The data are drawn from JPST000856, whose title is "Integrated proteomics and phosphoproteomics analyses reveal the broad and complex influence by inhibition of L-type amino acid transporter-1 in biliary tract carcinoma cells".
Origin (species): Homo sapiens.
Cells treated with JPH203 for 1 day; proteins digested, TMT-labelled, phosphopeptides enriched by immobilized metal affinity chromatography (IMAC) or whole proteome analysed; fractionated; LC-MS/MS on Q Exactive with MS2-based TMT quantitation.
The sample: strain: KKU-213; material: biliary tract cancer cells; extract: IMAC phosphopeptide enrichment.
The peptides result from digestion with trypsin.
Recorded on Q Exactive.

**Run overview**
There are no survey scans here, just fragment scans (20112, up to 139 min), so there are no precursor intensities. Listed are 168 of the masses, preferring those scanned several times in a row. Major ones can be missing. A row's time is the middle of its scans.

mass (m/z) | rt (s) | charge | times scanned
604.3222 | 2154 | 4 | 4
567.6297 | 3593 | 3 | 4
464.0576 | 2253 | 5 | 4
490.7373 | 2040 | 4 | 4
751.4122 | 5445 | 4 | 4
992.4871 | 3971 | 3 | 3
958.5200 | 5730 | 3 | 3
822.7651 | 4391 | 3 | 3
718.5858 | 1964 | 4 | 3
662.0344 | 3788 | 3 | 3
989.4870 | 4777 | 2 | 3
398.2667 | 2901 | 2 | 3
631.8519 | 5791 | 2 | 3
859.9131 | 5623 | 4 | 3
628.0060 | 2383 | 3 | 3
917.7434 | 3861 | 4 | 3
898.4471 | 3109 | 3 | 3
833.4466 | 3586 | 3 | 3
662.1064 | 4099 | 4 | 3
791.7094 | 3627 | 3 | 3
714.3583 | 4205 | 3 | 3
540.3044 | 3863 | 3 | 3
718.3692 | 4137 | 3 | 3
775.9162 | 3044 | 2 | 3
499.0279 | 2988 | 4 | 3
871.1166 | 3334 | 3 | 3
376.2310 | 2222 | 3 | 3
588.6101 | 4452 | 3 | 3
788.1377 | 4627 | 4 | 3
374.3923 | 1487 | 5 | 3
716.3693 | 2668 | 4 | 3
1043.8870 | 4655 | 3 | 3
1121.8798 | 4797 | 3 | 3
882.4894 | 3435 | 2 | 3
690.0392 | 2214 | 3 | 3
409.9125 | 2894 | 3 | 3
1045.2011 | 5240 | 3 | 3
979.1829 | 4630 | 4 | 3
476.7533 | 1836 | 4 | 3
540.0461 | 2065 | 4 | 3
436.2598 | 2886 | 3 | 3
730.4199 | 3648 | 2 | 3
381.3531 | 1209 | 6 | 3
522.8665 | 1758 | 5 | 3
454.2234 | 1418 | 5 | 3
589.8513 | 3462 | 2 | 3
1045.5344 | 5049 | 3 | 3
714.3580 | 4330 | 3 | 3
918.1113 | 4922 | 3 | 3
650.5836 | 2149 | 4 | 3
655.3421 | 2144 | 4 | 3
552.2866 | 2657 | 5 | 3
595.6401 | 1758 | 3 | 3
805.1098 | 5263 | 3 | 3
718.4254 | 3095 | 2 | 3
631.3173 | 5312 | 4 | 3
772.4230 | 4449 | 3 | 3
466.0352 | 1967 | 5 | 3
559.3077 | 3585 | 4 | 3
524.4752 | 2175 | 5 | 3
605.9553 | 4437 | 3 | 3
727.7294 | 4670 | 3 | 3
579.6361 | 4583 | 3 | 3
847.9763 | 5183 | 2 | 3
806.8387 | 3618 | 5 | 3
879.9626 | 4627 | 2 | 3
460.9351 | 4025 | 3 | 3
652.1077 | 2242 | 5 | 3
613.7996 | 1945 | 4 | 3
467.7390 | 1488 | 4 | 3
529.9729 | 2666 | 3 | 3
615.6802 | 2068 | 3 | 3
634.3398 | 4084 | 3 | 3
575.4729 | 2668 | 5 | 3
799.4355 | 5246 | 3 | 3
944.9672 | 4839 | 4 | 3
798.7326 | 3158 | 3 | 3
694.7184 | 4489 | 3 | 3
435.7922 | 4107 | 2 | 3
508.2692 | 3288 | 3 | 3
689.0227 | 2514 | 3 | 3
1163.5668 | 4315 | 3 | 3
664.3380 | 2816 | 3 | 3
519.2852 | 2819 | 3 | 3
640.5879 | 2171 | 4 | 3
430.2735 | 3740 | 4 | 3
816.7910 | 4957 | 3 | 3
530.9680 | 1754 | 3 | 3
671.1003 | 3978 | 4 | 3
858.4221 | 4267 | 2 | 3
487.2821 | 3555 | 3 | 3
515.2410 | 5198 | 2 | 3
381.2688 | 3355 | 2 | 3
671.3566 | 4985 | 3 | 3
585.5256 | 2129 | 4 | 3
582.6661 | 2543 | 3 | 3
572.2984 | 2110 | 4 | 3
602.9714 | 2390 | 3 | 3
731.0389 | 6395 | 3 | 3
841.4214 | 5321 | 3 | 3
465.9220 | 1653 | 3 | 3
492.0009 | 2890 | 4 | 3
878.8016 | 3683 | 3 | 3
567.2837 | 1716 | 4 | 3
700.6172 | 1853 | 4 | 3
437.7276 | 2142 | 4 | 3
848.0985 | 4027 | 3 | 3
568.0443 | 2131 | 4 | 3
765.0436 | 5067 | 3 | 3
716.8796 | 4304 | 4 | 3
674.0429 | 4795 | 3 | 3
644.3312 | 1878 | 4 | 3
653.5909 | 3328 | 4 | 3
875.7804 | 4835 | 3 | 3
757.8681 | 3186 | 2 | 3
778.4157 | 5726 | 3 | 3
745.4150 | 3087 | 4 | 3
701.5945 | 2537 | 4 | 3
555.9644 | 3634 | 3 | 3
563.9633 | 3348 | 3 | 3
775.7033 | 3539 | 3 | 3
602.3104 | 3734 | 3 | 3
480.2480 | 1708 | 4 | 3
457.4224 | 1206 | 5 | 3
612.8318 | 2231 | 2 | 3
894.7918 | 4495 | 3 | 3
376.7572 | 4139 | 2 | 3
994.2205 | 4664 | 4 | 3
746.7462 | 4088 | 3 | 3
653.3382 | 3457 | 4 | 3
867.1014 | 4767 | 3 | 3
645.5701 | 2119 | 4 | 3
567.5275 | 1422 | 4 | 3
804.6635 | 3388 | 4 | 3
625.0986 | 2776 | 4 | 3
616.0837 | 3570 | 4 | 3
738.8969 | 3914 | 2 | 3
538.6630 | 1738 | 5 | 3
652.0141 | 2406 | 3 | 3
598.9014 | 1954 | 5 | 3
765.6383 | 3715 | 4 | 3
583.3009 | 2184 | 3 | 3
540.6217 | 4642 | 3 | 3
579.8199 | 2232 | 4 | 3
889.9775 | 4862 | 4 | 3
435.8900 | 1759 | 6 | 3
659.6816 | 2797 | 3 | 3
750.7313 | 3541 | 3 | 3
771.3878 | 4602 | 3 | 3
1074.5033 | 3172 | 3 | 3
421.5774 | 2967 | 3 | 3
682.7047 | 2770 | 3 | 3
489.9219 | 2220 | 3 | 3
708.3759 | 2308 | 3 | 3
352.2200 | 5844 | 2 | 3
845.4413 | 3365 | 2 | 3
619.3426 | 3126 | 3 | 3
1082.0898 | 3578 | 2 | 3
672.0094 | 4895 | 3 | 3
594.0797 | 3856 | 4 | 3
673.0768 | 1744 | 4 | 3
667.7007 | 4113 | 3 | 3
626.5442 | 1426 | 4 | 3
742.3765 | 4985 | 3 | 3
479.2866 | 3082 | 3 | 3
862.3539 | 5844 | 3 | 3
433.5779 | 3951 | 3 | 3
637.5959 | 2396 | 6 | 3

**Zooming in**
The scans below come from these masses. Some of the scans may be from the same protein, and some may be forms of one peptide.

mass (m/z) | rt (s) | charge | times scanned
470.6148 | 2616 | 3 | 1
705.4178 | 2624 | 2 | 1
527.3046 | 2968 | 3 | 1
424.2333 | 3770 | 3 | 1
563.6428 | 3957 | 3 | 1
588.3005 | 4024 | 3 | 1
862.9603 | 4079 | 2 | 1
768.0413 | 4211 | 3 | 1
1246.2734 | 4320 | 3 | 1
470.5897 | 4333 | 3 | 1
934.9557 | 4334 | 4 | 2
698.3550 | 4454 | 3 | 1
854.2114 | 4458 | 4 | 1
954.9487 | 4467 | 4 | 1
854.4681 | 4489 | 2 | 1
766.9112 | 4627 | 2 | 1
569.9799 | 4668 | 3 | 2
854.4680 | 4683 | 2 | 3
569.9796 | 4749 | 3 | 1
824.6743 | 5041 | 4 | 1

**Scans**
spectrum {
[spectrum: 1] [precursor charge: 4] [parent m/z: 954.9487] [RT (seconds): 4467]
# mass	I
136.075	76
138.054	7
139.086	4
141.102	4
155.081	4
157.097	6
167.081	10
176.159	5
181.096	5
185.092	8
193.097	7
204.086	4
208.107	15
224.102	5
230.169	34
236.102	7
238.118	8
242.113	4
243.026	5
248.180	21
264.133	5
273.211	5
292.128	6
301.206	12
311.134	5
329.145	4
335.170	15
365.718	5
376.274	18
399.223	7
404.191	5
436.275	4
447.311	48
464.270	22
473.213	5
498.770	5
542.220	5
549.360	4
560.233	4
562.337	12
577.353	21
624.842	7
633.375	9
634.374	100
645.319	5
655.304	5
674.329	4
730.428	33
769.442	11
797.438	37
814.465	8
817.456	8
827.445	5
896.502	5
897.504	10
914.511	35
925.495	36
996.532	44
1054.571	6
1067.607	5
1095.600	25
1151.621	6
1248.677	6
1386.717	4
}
Proposed peptides:
* (tmt)-AYLGYQAVPSGSSGSLSTSSSSS(ph)PPGT(ph)PSPADAK(tmt) | speculative, 35%
* (tmt)-AYLGYQAVPS(ph)GSSGSLSTSSSSSPPGT(ph)PSPADAK(tmt) | speculative, 10%
* (tmt)-AYLGYQAVPSGS(ph)SGSLSTSSSSSPPGT(ph)PSPADAK(tmt) | speculative, 5%
* (tmt)-AYLGYQAVPSGSSGS(ph)LSTSSSSSPPGT(ph)PSPADAK(tmt) | speculative, 5%
* other | tentative, 45%
What each peak is, taking the likeliest candidate:
136.08: imm Y
155.08: internal PG
157.10: internal PS-CO
167.08: internal PS-H2O
185.09: internal PS
224.10: internal PSG-H2O
230.17: whole tag
242.11: internal PSG
264.13: internal YQ-CO
273.21: a1+
292.13: internal YQ
301.21: b1+
329.15: internal PSGS
365.72: y5++
376.27: y1+
436.28: a2+
447.31: y2+
464.27: b2+
549.36: a3+
562.34: y3+
577.35: b3+
624.84: y11-H3PO4++
633.38: y4+
634.37: b4+
730.43: y5+
769.44: a5+
797.44: b5+
817.46: y6+
896.50: y7-H2O+
897.50: a6+
914.51: y7+
925.50: b6+
996.53: b7+
1054.57: y9-H3PO4+
1067.61: a8+
1095.60: b8+
1151.62: y10-H3PO4+
1248.68: y11-H3PO4+

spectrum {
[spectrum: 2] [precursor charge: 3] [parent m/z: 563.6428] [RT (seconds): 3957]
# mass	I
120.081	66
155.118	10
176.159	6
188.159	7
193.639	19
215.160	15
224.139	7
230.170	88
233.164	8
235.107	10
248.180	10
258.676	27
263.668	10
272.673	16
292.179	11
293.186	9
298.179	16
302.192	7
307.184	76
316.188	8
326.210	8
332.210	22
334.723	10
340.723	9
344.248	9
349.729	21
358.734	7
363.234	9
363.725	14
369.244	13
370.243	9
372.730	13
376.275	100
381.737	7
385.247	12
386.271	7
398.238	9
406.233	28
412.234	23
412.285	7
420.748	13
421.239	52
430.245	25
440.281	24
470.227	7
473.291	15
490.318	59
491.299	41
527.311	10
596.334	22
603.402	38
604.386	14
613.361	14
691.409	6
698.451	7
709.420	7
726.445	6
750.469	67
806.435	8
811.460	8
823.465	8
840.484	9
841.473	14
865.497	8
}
Proposed peptides:
* (tmt)-RASLS(ph)DIGFGK(tmt) | fair, 65%
* (tmt)-RASS(ph)LDIGFGK(tmt) | speculative, 15%
* (tmt)-RAS(ph)LSDIGFGK(tmt) | speculative, 10%
* (tmt)-RASLS(ph)DIFGGK(tmt) | speculative, 5%
What each peak is, taking the likeliest candidate:
120.08: imm F
193.64: b1++
230.17: whole tag
263.67: b3-H2O++
272.67: b3++
363.73: b5-H3PO4++
376.28: y1+
386.27: b1+
421.24: b6-H3PO4++
440.28: b2-NH3+
470.23: b6++
527.31: b3-NH3+
726.45: b5-H3PO4+
750.47: y5+
841.47: b6-H3PO4+
865.50: y6+

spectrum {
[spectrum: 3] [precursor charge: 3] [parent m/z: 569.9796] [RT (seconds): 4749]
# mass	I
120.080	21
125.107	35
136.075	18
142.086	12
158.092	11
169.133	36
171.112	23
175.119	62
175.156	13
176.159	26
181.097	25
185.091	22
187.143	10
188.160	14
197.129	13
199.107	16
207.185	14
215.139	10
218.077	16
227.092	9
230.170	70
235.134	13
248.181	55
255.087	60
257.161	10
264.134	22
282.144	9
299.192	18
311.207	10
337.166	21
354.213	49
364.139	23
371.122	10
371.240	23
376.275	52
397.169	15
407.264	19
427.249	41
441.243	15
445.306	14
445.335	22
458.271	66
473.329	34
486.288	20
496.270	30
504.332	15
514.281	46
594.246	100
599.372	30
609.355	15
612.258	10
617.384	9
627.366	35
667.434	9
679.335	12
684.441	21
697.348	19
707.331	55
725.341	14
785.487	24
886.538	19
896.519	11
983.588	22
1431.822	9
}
Proposed peptides:
* (tmt)-S(ph)QSLPTTLLSPVR | firm, 99%
What each peak is:
158.09: y1-NH3+
175.12: y1+
230.17: whole tag
257.16: y2-NH3+
354.21: y3-NH3+
371.24: y3+
397.17: b1+
427.25: b2-H3PO4+
441.24: y4-NH3+
458.27: y4+
514.28: b3-H3PO4+
594.25: b3-H2O+
612.26: b3+
627.37: b4-H3PO4+
684.44: y6+
697.35: a4+
707.33: b4-H2O+
725.34: b4+
785.49: y7+
886.54: y8+
983.59: y9+

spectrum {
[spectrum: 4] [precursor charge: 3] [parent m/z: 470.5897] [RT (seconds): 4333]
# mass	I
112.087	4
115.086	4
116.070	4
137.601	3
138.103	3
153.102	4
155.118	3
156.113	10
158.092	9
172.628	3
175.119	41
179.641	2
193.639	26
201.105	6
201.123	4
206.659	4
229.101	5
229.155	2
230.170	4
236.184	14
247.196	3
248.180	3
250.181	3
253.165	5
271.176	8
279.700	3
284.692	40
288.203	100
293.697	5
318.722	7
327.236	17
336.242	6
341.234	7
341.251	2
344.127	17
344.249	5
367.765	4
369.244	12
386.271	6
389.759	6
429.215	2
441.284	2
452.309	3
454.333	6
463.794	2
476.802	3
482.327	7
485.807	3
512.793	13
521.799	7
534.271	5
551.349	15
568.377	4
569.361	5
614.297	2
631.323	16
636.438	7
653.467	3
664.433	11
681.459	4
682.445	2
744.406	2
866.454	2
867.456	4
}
Proposed peptides:
* (tmt)-RLS(ph)LPMDIR | firm, 99%
What each peak is:
112.09: imm R-NH3
158.09: y1-NH3+
175.12: y1+
193.64: b1++
201.11: internal PM-CO
229.10: internal PM
230.17: whole tag
250.18: b2++
271.18: y2-NH3+
284.69: b3-H3PO4++
288.20: y2+
341.23: b4-H3PO4++
344.13: internal PMD
386.27: b1+
389.76: b5-H3PO4++
482.33: b2-NH3+
512.79: b7-H3PO4++
534.27: y4+
568.38: b3-H3PO4+
614.30: y5-NH3+
631.32: y5+
681.46: b4-H3PO4+
744.41: y6+

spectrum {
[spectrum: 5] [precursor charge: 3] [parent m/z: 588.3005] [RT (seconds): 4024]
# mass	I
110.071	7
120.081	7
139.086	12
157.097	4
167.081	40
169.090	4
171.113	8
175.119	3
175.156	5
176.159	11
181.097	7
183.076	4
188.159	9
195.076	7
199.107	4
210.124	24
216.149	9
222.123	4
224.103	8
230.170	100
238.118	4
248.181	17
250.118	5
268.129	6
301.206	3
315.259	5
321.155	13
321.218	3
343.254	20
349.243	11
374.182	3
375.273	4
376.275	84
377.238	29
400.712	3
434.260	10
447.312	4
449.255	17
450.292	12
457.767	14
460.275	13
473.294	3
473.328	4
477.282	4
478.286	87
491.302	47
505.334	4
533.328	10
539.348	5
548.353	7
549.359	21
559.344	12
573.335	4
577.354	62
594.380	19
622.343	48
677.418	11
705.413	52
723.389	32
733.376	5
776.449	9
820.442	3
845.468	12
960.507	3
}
Proposed peptides:
* (tmt)-FTVQAS(ph)PTMDK(tmt) | firm, 99%
What each peak is:
120.08: imm F
171.11: internal PT-CO
181.10: internal PT-H2O
199.11: internal PT
230.17: whole tag
349.24: a1+
376.28: y1+
377.24: b1+
450.29: a2+
460.28: b2-H2O+
473.29: y2-H2O+
478.29: b2+
491.30: y2+
549.36: a3+
559.34: b3-H2O+
577.35: b3+
622.34: y3+
677.42: a4+
705.41: b4+
723.39: y4+
776.45: b5+
820.44: y5+
845.47: b6-H3PO4+
960.51: y7-H3PO4+

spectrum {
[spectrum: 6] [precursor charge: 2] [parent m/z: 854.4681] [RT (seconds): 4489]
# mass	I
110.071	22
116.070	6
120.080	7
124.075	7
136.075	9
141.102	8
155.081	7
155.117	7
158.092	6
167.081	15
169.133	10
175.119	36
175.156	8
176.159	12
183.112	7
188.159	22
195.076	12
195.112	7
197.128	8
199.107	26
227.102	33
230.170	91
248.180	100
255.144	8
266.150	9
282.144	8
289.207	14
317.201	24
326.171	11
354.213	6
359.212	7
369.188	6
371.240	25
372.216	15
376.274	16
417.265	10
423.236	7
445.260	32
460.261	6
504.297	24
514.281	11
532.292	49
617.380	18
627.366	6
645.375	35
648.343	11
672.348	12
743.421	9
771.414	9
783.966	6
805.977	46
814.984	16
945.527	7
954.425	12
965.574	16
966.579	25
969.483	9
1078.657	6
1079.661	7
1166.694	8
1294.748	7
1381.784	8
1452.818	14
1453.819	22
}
Proposed peptides:
* (tmt)-SQSLPTTLLS(ph)PVR | tentative, 50%
* (tmt)-SQSLPT(ph)TLLSPVR | speculative, 25%
* (tmt)-SQSLPTT(ph)LLSPVR | speculative, 20%
What each peak is, taking the likeliest candidate:
158.09: y1-NH3+
175.12: y1+
230.17: whole tag
289.21: a1+
317.20: b1+
354.21: y3-NH3+
371.24: y3+
417.27: a2+
445.26: b2+
504.30: a3+
514.28: b3-H2O+
532.29: b3+
617.38: a4+
627.37: b4-H2O+
645.38: b4+
965.57: y9-H3PO4+
1078.66: y10-H3PO4+
1079.66: y10-H3PO4+ isotope

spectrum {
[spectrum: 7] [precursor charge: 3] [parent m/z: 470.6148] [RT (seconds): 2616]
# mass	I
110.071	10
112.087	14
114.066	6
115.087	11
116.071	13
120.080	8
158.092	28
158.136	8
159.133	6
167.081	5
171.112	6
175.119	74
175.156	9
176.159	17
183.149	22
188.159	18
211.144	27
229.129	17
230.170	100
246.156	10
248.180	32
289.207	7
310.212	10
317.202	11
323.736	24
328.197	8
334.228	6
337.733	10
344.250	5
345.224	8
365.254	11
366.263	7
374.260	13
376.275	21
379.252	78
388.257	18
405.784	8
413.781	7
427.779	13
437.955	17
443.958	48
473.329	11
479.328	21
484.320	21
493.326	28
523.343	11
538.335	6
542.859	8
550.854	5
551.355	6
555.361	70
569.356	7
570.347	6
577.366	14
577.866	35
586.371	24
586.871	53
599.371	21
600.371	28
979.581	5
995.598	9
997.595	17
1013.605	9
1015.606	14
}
Proposed peptides:
* (tmt)-SK(tmt)T(ph)PLVAR | firm, 99%
What each peak is:
112.09: imm R-NH3
158.09: y1-NH3+
175.12: y1+
229.13: y2-NH3+
230.17: whole tag
246.16: y2+
289.21: a1+
310.21: internal PLV
317.20: b1+
328.20: y3-NH3+
337.73: b2++
345.22: y3+
379.25: b3-H3PO4++
427.78: b4-H3PO4++
437.96: precursor-H3PO4+++
484.32: b5-H3PO4++
538.34: y5-NH3+
555.36: y5+

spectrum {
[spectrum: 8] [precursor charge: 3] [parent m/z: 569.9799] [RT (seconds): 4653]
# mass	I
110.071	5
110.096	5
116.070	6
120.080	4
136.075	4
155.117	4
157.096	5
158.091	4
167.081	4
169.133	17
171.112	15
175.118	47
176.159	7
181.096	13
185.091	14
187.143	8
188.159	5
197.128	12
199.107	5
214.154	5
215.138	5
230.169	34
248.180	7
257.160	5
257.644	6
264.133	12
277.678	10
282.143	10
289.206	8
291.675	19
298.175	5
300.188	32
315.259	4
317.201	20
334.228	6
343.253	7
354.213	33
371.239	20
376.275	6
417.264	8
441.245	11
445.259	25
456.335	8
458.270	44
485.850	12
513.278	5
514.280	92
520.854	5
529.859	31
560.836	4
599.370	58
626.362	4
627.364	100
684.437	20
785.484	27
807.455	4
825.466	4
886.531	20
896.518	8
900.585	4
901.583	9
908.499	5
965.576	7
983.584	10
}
Same precursor as scan 3, but 2 min earlier. A modification may sit on another residue here, which would move the fragments between the two sites. The peaks in common include that scan's y1+, y3+, y4+, y6+, y7+, y8+ and y9+.
Proposed peptides:
* (tmt)-SQS(ph)LPTTLLSPVR | firm, 99%
What each peak is:
157.10: internal SP-CO
158.09: y1-NH3+
167.08: internal SP-H2O
169.13: internal PV-CO
171.11: internal PT-CO
175.12: y1+
181.10: internal PT-H2O
185.09: internal SP
187.14: internal TL-CO
197.13: internal PV
199.11: internal PT
215.14: internal TL
230.17: whole tag
257.16: y2-NH3+
289.21: a1+
298.18: internal LSP
317.20: b1+
354.21: y3-NH3+
371.24: y3+
417.26: a2+
441.25: y4-NH3+
445.26: b2+
458.27: y4+
514.28: b3-H3PO4+
627.36: b4-H3PO4+
684.44: y6+
785.48: y7+
825.47: b6-H3PO4+
886.53: y8+
965.58: y9-H2O+
983.58: y9+

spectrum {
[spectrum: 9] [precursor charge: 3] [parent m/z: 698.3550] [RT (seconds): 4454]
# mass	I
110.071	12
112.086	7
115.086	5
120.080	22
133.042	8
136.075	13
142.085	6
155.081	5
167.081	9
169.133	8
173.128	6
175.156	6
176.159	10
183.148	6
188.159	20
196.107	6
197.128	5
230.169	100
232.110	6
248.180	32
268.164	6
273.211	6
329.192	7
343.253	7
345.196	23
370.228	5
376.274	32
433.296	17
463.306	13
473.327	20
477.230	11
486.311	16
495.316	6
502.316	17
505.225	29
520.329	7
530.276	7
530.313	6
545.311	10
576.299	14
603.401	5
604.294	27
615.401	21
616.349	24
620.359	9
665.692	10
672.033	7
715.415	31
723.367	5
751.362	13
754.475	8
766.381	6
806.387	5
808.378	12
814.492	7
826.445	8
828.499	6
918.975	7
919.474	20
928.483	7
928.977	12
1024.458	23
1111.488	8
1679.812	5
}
Proposed peptides:
* (tmt)-DC(cam)VFGTDSLRLS(ph)GK(tmt) | good, 95%
What each peak is:
112.09: imm R-NH3
120.08: imm F
133.04: imm C(cam)
230.17: whole tag
345.20: b1+
376.27: y1+
433.30: y2+
477.23: a2+
486.31: y7-H3PO4++
502.32: y3-H3PO4+
505.23: b2+
530.28: y12+++
576.30: a3+
604.29: b3+
615.40: y4-H3PO4+
665.69: precursor-H3PO4+++
723.37: a4+
751.36: b4+
808.38: b5+
1024.46: b7+
1111.49: b8+

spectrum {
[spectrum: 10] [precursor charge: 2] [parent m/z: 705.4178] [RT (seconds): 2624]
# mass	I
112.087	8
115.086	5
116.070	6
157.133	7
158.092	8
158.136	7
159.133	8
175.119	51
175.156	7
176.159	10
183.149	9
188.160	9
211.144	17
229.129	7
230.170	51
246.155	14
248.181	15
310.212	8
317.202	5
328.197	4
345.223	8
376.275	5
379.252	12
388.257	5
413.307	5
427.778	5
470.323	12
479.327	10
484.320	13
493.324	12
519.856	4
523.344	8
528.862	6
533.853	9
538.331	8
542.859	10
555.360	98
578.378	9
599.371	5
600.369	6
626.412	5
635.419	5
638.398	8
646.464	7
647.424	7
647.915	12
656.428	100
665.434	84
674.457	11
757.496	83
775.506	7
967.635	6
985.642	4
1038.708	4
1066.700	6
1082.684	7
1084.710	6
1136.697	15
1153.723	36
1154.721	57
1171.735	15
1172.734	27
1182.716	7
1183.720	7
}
The same neutral mass as scan 7, in a different charge state and at about the same time. Recurring here: scan 7's b1+, y1+, y2+, y3+ and y5+.
Proposed peptides:
* (tmt)-SK(tmt)T(ph)PLVAR | firm, 99%
What each peak is:
112.09: imm R-NH3
158.09: y1-NH3+
175.12: y1+
183.15: internal PL-CO
211.14: internal PL
229.13: y2-NH3+
230.17: whole tag
246.16: y2+
310.21: internal PLV
317.20: b1+
328.20: y3-NH3+
345.22: y3+
427.78: b4-H3PO4++
484.32: b5-H3PO4++
533.85: b6-H3PO4++
538.33: y5-NH3+
555.36: y5+
638.40: y6-H3PO4+
646.46: a2+
656.43: precursor-H3PO4++
674.46: b2+
757.50: b3-H3PO4+
967.64: b5-H3PO4+
1066.70: b6-H3PO4+

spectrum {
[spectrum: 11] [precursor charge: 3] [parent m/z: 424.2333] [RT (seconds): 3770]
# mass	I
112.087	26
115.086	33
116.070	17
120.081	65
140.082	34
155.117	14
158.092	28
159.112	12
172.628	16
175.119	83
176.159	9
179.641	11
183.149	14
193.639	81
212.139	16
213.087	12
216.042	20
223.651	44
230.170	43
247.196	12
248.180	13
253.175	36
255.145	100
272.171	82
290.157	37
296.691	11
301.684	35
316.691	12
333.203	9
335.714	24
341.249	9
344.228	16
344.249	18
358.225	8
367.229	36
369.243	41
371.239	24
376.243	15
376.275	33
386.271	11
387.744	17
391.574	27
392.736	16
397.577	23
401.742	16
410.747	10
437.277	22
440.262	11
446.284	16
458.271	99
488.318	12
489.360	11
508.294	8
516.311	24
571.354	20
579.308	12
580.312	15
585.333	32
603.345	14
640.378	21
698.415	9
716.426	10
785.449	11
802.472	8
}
Proposed peptides:
* (tmt)-RFS(ph)LSVPR | firm, 99%
What each peak is:
112.09: imm R-NH3
120.08: imm F
158.09: y1-NH3+
175.12: y1+
193.64: b1++
230.17: whole tag
255.15: y2-NH3+
272.17: y2+
301.68: b3-H3PO4++
358.23: b4-H3PO4++
371.24: y3+
386.27: b1+
391.57: precursor-H3PO4+++
401.74: b5-H3PO4++
440.26: y4-H2O+
458.27: y4+
516.31: b2-NH3+
571.35: y5+
640.38: y6-H3PO4+
802.47: b5-H3PO4+

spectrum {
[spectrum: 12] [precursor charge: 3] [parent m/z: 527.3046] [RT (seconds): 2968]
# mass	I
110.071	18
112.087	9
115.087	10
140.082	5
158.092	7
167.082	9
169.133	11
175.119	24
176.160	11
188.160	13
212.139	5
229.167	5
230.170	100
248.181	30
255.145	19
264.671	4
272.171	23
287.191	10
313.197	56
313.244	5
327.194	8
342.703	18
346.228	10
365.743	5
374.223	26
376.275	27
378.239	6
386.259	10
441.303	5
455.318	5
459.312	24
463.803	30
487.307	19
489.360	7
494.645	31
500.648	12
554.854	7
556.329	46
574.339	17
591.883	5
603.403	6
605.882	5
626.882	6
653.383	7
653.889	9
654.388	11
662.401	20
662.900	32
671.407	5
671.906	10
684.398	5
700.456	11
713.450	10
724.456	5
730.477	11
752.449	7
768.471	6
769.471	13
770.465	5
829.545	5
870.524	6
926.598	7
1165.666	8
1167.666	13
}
Proposed peptides:
* (tmt)-GSLS(ph)PVTK(tmt)PR | firm, 99%
What each peak is:
112.09: imm R-NH3
158.09: y1-NH3+
175.12: y1+
230.17: whole tag
255.15: y2-NH3+
272.17: y2+
287.19: b1+
346.23: a2+
365.74: y4++
374.22: b2+
459.31: a3+
463.80: y6++
487.31: b3+
494.65: precursor-H3PO4+++
554.85: y8-H3PO4++
556.33: b4-H3PO4+
605.88: b8-H3PO4++
653.38: b5-H3PO4+
713.45: y4-NH3+
730.48: y4+
752.45: b6-H3PO4+
829.55: y5+
926.60: y6+

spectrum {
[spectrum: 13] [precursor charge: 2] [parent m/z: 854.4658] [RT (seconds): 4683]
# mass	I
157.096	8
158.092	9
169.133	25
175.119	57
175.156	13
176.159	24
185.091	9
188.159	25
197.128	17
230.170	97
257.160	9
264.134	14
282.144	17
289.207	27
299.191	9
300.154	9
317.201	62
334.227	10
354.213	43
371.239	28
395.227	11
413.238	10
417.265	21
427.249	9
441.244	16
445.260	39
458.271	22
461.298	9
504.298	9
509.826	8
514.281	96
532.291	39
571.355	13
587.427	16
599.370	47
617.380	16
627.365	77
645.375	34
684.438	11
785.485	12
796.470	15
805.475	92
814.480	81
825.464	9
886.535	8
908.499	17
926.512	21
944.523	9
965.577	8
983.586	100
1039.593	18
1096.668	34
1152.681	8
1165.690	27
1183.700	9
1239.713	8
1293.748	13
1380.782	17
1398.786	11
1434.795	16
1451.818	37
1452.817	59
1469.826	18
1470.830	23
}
Same neutral mass as scan 3, at another charge. A modification may sit on another residue here, which would move the fragments between the two sites. Shared peaks include scan 3's y1+, y3+, y4+, y6+, y7+, y8+ and y9+.
Proposed peptides:
* (tmt)-SQS(ph)LPTTLLSPVR | good, 95%
What each peak is:
157.10: internal SP-CO
158.09: y1-NH3+
169.13: internal PV-CO
175.12: y1+
185.09: internal SP
197.13: internal PV
230.17: whole tag
257.16: y2-NH3+
282.14: internal PTT-H2O
289.21: a1+
300.15: internal PTT
317.20: b1+
354.21: y3-NH3+
371.24: y3+
413.24: internal LPTT
417.27: a2+
427.25: b2-H2O+
441.24: y4-NH3+
445.26: b2+
458.27: y4+
514.28: b3-H3PO4+
571.36: y5+
627.37: b4-H3PO4+
684.44: y6+
785.49: y7+
805.48: precursor-H3PO4++
825.46: b6-H3PO4+
886.54: y8+
926.51: b7-H3PO4+
965.58: y9-H2O+
983.59: y9+
1039.59: b8-H3PO4+
1096.67: y10+
1152.68: b9-H3PO4+
1165.69: y11-H3PO4+
1239.71: b10-H3PO4+
1293.75: y12-H3PO4+

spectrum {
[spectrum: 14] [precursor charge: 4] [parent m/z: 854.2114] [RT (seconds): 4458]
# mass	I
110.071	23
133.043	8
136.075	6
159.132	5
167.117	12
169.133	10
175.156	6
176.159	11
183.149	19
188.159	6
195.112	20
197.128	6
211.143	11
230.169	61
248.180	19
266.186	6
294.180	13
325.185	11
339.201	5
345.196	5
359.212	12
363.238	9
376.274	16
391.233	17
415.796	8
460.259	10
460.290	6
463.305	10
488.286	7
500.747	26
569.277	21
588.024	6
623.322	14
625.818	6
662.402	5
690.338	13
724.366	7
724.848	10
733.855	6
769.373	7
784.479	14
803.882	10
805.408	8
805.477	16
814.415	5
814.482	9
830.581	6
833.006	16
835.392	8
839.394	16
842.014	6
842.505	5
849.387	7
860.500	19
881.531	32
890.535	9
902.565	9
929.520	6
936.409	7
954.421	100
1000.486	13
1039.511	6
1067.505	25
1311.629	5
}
Proposed peptides:
* (tmt)-ETYTDDLPPPPVPPPAIK(tmt)S(ph)PTAQSK(tmt) | firm, 99%
What each peak is:
136.08: imm Y
230.17: whole tag
294.18: internal PPV
359.21: b1+
376.27: y1+
391.23: internal PPPV
460.26: b2+
463.31: y2+
488.29: internal PPPPV
623.32: b3+
662.40: y4+
724.37: b4+
784.48: y11-H3PO4++
833.01: y12-H3PO4++
839.39: b5+
860.50: y6+
881.53: y13-H3PO4++
929.52: y7-H3PO4+
936.41: b6-H2O+
954.42: b6+
1039.51: a7+
1067.51: b7+

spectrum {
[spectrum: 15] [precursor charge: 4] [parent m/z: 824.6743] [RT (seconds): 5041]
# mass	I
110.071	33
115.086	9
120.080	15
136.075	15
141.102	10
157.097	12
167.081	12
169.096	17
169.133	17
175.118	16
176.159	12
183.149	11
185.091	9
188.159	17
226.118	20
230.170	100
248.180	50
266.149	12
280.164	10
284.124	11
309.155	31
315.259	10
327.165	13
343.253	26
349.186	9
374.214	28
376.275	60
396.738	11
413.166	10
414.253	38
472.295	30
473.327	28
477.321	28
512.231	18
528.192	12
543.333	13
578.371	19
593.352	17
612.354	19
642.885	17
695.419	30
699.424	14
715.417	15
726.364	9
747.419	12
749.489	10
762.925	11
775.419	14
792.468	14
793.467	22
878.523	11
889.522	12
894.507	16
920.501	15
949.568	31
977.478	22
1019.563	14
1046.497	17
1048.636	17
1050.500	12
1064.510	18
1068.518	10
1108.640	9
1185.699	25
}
Proposed peptides:
* (tmt)-TT(ph)PS(ph)ATSLPQTVVMTSPVTLTSQTTK(tmt) | speculative, 15%
* (tmt)-TT(ph)PSATSLPQTVVMTS(ph)PVTLTSQTTK(tmt) | speculative, 15%
* (tmt)-TT(ph)PSAT(ph)SLPQTVVMTSPVTLTSQTTK(tmt) | speculative, 10%
* (tmt)-TT(ph)PSATS(ph)LPQTVVMTSPVTLTSQTTK(tmt) | speculative, 10%
* other | tentative, 50%
What each peak is, taking the likeliest candidate:
230.17: whole tag
376.28: y1+
414.25: b2-H3PO4+
477.32: y2+
512.23: b2+
578.37: y3+
793.47: y5+
894.51: y6+
1050.50: b8-H3PO4+
1108.64: y8+

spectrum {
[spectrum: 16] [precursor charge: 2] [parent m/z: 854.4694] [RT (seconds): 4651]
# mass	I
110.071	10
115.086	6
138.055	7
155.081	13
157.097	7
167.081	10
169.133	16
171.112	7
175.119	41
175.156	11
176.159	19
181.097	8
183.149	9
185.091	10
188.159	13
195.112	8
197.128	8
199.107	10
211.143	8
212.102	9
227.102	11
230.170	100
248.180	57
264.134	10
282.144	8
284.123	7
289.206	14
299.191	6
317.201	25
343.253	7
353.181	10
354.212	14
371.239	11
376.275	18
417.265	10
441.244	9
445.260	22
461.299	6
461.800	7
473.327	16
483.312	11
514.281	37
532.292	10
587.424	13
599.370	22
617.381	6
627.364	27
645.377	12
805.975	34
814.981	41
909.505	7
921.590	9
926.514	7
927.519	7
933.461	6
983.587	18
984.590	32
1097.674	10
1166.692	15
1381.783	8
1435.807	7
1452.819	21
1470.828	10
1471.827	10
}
The same neutral mass as scan 8, in a different charge state and at about the same time. Recurring here: scan 8's b1+, b2+, y1+, y3+ and y9+.
Proposed peptides:
* (tmt)-SQS(ph)LPTTLLSPVR | tentative, 55%
* (tmt)-SQSLPT(ph)TLLSPVR | speculative, 25%
* (tmt)-SQSLPTT(ph)LLSPVR | speculative, 15%
What each peak is, taking the likeliest candidate:
175.12: y1+
230.17: whole tag
289.21: a1+
317.20: b1+
354.21: y3-NH3+
371.24: y3+
417.27: a2+
441.24: y4-NH3+
445.26: b2+
514.28: b3-H3PO4+
627.36: b4-H3PO4+
926.51: b7-H3PO4+
927.52: b7-H3PO4+ isotope
983.59: y9+

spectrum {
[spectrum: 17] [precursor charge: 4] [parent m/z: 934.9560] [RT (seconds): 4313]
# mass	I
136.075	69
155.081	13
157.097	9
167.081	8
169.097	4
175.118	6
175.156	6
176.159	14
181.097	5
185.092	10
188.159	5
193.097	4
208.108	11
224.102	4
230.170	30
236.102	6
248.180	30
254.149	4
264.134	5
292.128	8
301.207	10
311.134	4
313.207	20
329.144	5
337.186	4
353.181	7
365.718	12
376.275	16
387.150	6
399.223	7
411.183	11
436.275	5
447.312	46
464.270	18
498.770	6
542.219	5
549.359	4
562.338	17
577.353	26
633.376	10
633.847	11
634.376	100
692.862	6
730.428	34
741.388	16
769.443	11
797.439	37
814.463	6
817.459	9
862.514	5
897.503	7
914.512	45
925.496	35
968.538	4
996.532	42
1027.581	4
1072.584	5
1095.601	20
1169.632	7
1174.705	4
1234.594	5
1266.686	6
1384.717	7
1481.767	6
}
Proposed peptides:
* (tmt)-AYLGYQAVPSGSSGSLSTSSSSS(ph)PPGTPSPADAK(tmt) | speculative, 20%
* (tmt)-AYLGYQAVPS(ph)GSSGSLSTSSSSSPPGTPSPADAK(tmt) | speculative, 10%
* (tmt)-AYLGYQAVPSGS(ph)SGSLSTSSSSSPPGTPSPADAK(tmt) | speculative, 10%
* (tmt)-AYLGYQAVPSGSSGS(ph)LSTSSSSSPPGTPSPADAK(tmt) | speculative, 10%
* other | tentative, 50%
What each peak is, taking the likeliest candidate:
136.08: imm Y
155.08: internal PG
157.10: internal PS-CO
167.08: internal PS-H2O
169.10: internal PA
185.09: internal PS
230.17: whole tag
264.13: internal YQ-CO
292.13: internal YQ
301.21: b1+
329.14: internal PSGS
353.18: internal PPGT
365.72: y5++
376.28: y1+
436.28: a2+
447.31: y2+
464.27: b2+
549.36: a3+
562.34: y3+
577.35: b3+
633.38: y4+
633.85: y11++
634.38: b4+
730.43: y5+
769.44: a5+
797.44: b5+
817.46: y6+
897.50: a6+
914.51: y7+
925.50: b6+
968.54: a7+
996.53: b7+
1072.58: y9+
1095.60: b8+
1169.63: y10+
1266.69: y11+

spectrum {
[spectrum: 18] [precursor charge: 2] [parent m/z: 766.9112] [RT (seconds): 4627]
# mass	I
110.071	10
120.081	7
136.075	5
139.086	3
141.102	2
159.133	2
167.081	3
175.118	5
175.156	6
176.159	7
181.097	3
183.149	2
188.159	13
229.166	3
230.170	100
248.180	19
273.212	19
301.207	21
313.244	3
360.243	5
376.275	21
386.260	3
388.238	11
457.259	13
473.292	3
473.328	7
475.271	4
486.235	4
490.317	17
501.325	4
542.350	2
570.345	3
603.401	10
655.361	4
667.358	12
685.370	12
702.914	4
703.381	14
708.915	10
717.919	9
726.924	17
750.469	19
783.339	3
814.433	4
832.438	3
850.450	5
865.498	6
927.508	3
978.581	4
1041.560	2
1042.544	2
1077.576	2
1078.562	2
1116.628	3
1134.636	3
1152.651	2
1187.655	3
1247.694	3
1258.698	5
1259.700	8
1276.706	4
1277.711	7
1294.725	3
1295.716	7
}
Proposed peptides:
* (tmt)-ASLS(ph)DIGFGK(tmt) | good, 90%
* (tmt)-ASLS(ph)DIFGGK(tmt) | speculative, 5%
What each peak is, taking the likeliest candidate:
120.08: imm F
230.17: whole tag
273.21: a1+
301.21: b1+
360.24: a2+
376.28: y1+
388.24: b2+
473.33: a3+
501.33: b3+
570.35: b4-H3PO4+
685.37: b5-H3PO4+
717.92: precursor-H3PO4++
750.47: y5+
783.34: b5+
865.50: y6+
1134.64: y9-H3PO4+

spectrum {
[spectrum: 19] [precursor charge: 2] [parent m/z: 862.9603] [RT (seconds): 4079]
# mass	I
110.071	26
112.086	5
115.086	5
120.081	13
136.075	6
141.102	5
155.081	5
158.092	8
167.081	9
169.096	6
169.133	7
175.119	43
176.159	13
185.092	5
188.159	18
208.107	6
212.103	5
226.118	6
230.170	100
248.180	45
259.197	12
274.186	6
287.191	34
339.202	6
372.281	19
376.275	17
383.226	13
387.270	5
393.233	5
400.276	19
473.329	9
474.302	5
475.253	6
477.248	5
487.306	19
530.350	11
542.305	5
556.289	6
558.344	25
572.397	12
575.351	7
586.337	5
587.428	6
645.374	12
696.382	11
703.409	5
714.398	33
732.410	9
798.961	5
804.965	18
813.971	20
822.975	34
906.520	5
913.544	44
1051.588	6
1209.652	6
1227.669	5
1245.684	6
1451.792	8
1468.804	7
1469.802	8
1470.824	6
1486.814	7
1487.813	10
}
Proposed peptides:
* (tmt)-GISASS(ph)PLQTSLVR | firm, 98%
What each peak is:
112.09: imm R-NH3
158.09: y1-NH3+
175.12: y1+
230.17: whole tag
259.20: a1+
274.19: y2+
287.19: b1+
339.20: internal PLQ
372.28: a2+
387.27: y3+
400.28: b2+
474.30: y4+
487.31: b3+
530.35: a4+
558.34: b4+
575.35: y5+
645.37: b5+
703.41: y6+
714.40: b6-H3PO4+
813.97: precursor-H3PO4++
913.54: y8+
1227.67: y12-H3PO4+

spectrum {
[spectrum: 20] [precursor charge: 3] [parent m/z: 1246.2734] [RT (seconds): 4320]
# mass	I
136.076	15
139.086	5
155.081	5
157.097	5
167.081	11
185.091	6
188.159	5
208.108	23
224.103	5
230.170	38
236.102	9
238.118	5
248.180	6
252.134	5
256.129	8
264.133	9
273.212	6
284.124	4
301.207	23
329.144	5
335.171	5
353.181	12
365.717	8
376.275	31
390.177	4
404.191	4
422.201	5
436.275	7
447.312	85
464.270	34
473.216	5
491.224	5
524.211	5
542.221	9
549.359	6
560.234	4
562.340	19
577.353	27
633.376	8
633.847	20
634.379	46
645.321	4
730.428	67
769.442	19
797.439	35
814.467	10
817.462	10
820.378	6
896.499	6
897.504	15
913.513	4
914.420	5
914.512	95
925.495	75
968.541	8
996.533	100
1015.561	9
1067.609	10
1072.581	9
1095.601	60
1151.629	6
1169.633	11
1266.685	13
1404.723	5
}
Proposed peptides:
* (tmt)-AYLGYQAVPSGSSGSLSTSSSSS(ph)PPGTPSPADAK(tmt) | speculative, 25%
* (tmt)-AYLGYQAVPS(ph)GSSGSLSTSSSSSPPGTPSPADAK(tmt) | speculative, 10%
* (tmt)-AYLGYQAVPSGS(ph)SGSLSTSSSSSPPGTPSPADAK(tmt) | speculative, 10%
* (tmt)-AYLGYQAVPSGSS(ph)GSLSTSSSSSPPGTPSPADAK(tmt) | speculative, 5%
* other | tentative, 50%
What each peak is, taking the likeliest candidate:
136.08: imm Y
155.08: internal PG
157.10: internal PS-CO
167.08: internal PS-H2O
185.09: internal PS
230.17: whole tag
238.12: internal PGT-H2O
252.13: internal PPG
256.13: internal PGT
273.21: a1+
284.12: internal PAD
301.21: b1+
329.14: internal PSGS
353.18: internal PPGT
365.72: y5++
376.28: y1+
436.28: a2+
447.31: y2+
464.27: b2+
549.36: a3+
562.34: y3+
577.35: b3+
633.38: y4+
633.85: y11++
634.38: b4+
730.43: y5+
769.44: a5+
797.44: b5+
817.46: y6+
896.50: y7-H2O+
897.50: a6+
914.51: y7+
925.50: b6+
968.54: a7+
996.53: b7+
1015.56: y8+
1067.61: a8+
1072.58: y9+
1095.60: b8+
1151.63: y10-H2O+
1169.63: y10+
1266.69: y11+

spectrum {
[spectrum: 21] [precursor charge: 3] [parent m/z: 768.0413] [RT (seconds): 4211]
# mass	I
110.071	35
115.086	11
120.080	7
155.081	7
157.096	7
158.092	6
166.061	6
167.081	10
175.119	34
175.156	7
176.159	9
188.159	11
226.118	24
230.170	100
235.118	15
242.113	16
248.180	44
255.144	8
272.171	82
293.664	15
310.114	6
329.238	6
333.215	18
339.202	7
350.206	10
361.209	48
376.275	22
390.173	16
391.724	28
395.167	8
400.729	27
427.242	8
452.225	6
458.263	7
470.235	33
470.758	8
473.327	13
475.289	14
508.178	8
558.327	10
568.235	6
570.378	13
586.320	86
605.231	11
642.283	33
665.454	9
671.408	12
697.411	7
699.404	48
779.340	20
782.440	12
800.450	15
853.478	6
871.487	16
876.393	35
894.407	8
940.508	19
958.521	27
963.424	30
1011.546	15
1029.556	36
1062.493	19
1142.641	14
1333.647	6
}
Proposed peptides:
* (tmt)-MPQLTASAIVSPHGDES(ph)PR | firm, 99%
What each peak is:
110.07: imm H
158.09: y1-NH3+
175.12: y1+
226.12: internal PQ
230.17: whole tag
235.12: internal PH
255.14: y2-NH3+
272.17: y2+
310.11: internal HGD
333.22: a1+
339.20: internal PQL
361.21: b1+
390.17: y7-H3PO4++
458.26: b2+
470.24: y4-H3PO4+
558.33: a3+
586.32: b3+
642.28: y6-H3PO4+
671.41: a4+
699.40: b4+
779.34: y7-H3PO4+
782.44: b5-H2O+
800.45: b5+
853.48: b6-H2O+
871.49: b6+
876.39: y8-H3PO4+
940.51: b7-H2O+
958.52: b7+
963.42: y9-H3PO4+
1011.55: b8-H2O+
1029.56: b8+
1062.49: y10-H3PO4+
1142.64: b9+
1333.65: y13-H3PO4+

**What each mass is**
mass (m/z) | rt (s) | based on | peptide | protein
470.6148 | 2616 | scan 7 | (tmt)-SK(tmt)T(ph)PLVAR | ITPRID2
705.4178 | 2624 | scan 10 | (tmt)-SK(tmt)T(ph)PLVAR | ITPRID2
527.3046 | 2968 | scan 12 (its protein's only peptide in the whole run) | (tmt)-GSLS(ph)PVTK(tmt)PR | GRIP1 (rests on one peptide)
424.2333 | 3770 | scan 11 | (tmt)-RFS(ph)LSVPR | CDK18
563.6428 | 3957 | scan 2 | (tmt)-RASLS(ph)DIGFGK(tmt) (uncertain) | CDK18, if the peptide is right
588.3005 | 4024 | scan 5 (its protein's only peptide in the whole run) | (tmt)-FTVQAS(ph)PTMDK(tmt) | MAP3K9 (rests on one peptide)
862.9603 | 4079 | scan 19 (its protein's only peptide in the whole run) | (tmt)-GISASS(ph)PLQTSLVR | INO80 (rests on one peptide)
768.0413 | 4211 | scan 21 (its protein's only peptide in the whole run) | (tmt)-MPQLTASAIVSPHGDES(ph)PR | TAF6L (rests on one peptide)
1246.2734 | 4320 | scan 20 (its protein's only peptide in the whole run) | (tmt)-AYLGYQAVPSGSSGSLSTSSSSS(ph)PPGTPSPADAK(tmt) (only a guess) | CEBPB, if the peptide is right (rests on one peptide)
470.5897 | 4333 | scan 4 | (tmt)-RLS(ph)LPMDIR | CDK18
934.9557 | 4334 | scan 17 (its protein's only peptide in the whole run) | (tmt)-AYLGYQAVPSGSSGSLSTSSSSS(ph)PPGTPSPADAK(tmt) (only a guess) | CEBPB, if the peptide is right (rests on one peptide)
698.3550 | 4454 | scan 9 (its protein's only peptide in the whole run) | (tmt)-DC(cam)VFGTDSLRLS(ph)GK(tmt) | PALB2 (rests on one peptide)
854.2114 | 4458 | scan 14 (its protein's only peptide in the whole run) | (tmt)-ETYTDDLPPPPVPPPAIK(tmt)S(ph)PTAQSK(tmt) | ROBO1 (rests on one peptide)
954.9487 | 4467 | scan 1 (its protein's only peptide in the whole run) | (tmt)-AYLGYQAVPSGSSGSLSTSSSSS(ph)PPGT(ph)PSPADAK(tmt) (only a guess) | CEBPB, if the peptide is right (rests on one peptide)
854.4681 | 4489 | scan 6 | (tmt)-SQSLPTTLLS(ph)PVR (site uncertain) | ITPRID2
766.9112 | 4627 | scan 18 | (tmt)-ASLS(ph)DIGFGK(tmt) | CDK18
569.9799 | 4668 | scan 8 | (tmt)-SQS(ph)LPTTLLSPVR | ITPRID2
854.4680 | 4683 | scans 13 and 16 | (tmt)-SQS(ph)LPTTLLSPVR | ITPRID2
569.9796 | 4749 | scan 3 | (tmt)-S(ph)QSLPTTLLSPVR | ITPRID2
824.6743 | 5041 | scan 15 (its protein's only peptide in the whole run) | (tmt)-TT(ph)PS(ph)ATSLPQTVVMTSPVTLTSQTTK(tmt) (only a guess) | ATF1, if the peptide is right (rests on one peptide)

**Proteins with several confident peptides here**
- Scans 3, 6, 7, 8, 10, 13 and 16: 2 peptides of Protein ITPRID2 (ITPRID2, P28290). These scans cover residues 737-749 and 1138-1145 of its 1259 residues.
- Scans 4, 11 and 18: 3 peptides of Cyclin-dependent kinase 18 (CDK18, Q07002). These scans cover residues 12-19, 96-104 and 131-140 of its 474 residues. Scan 2 may belong here too.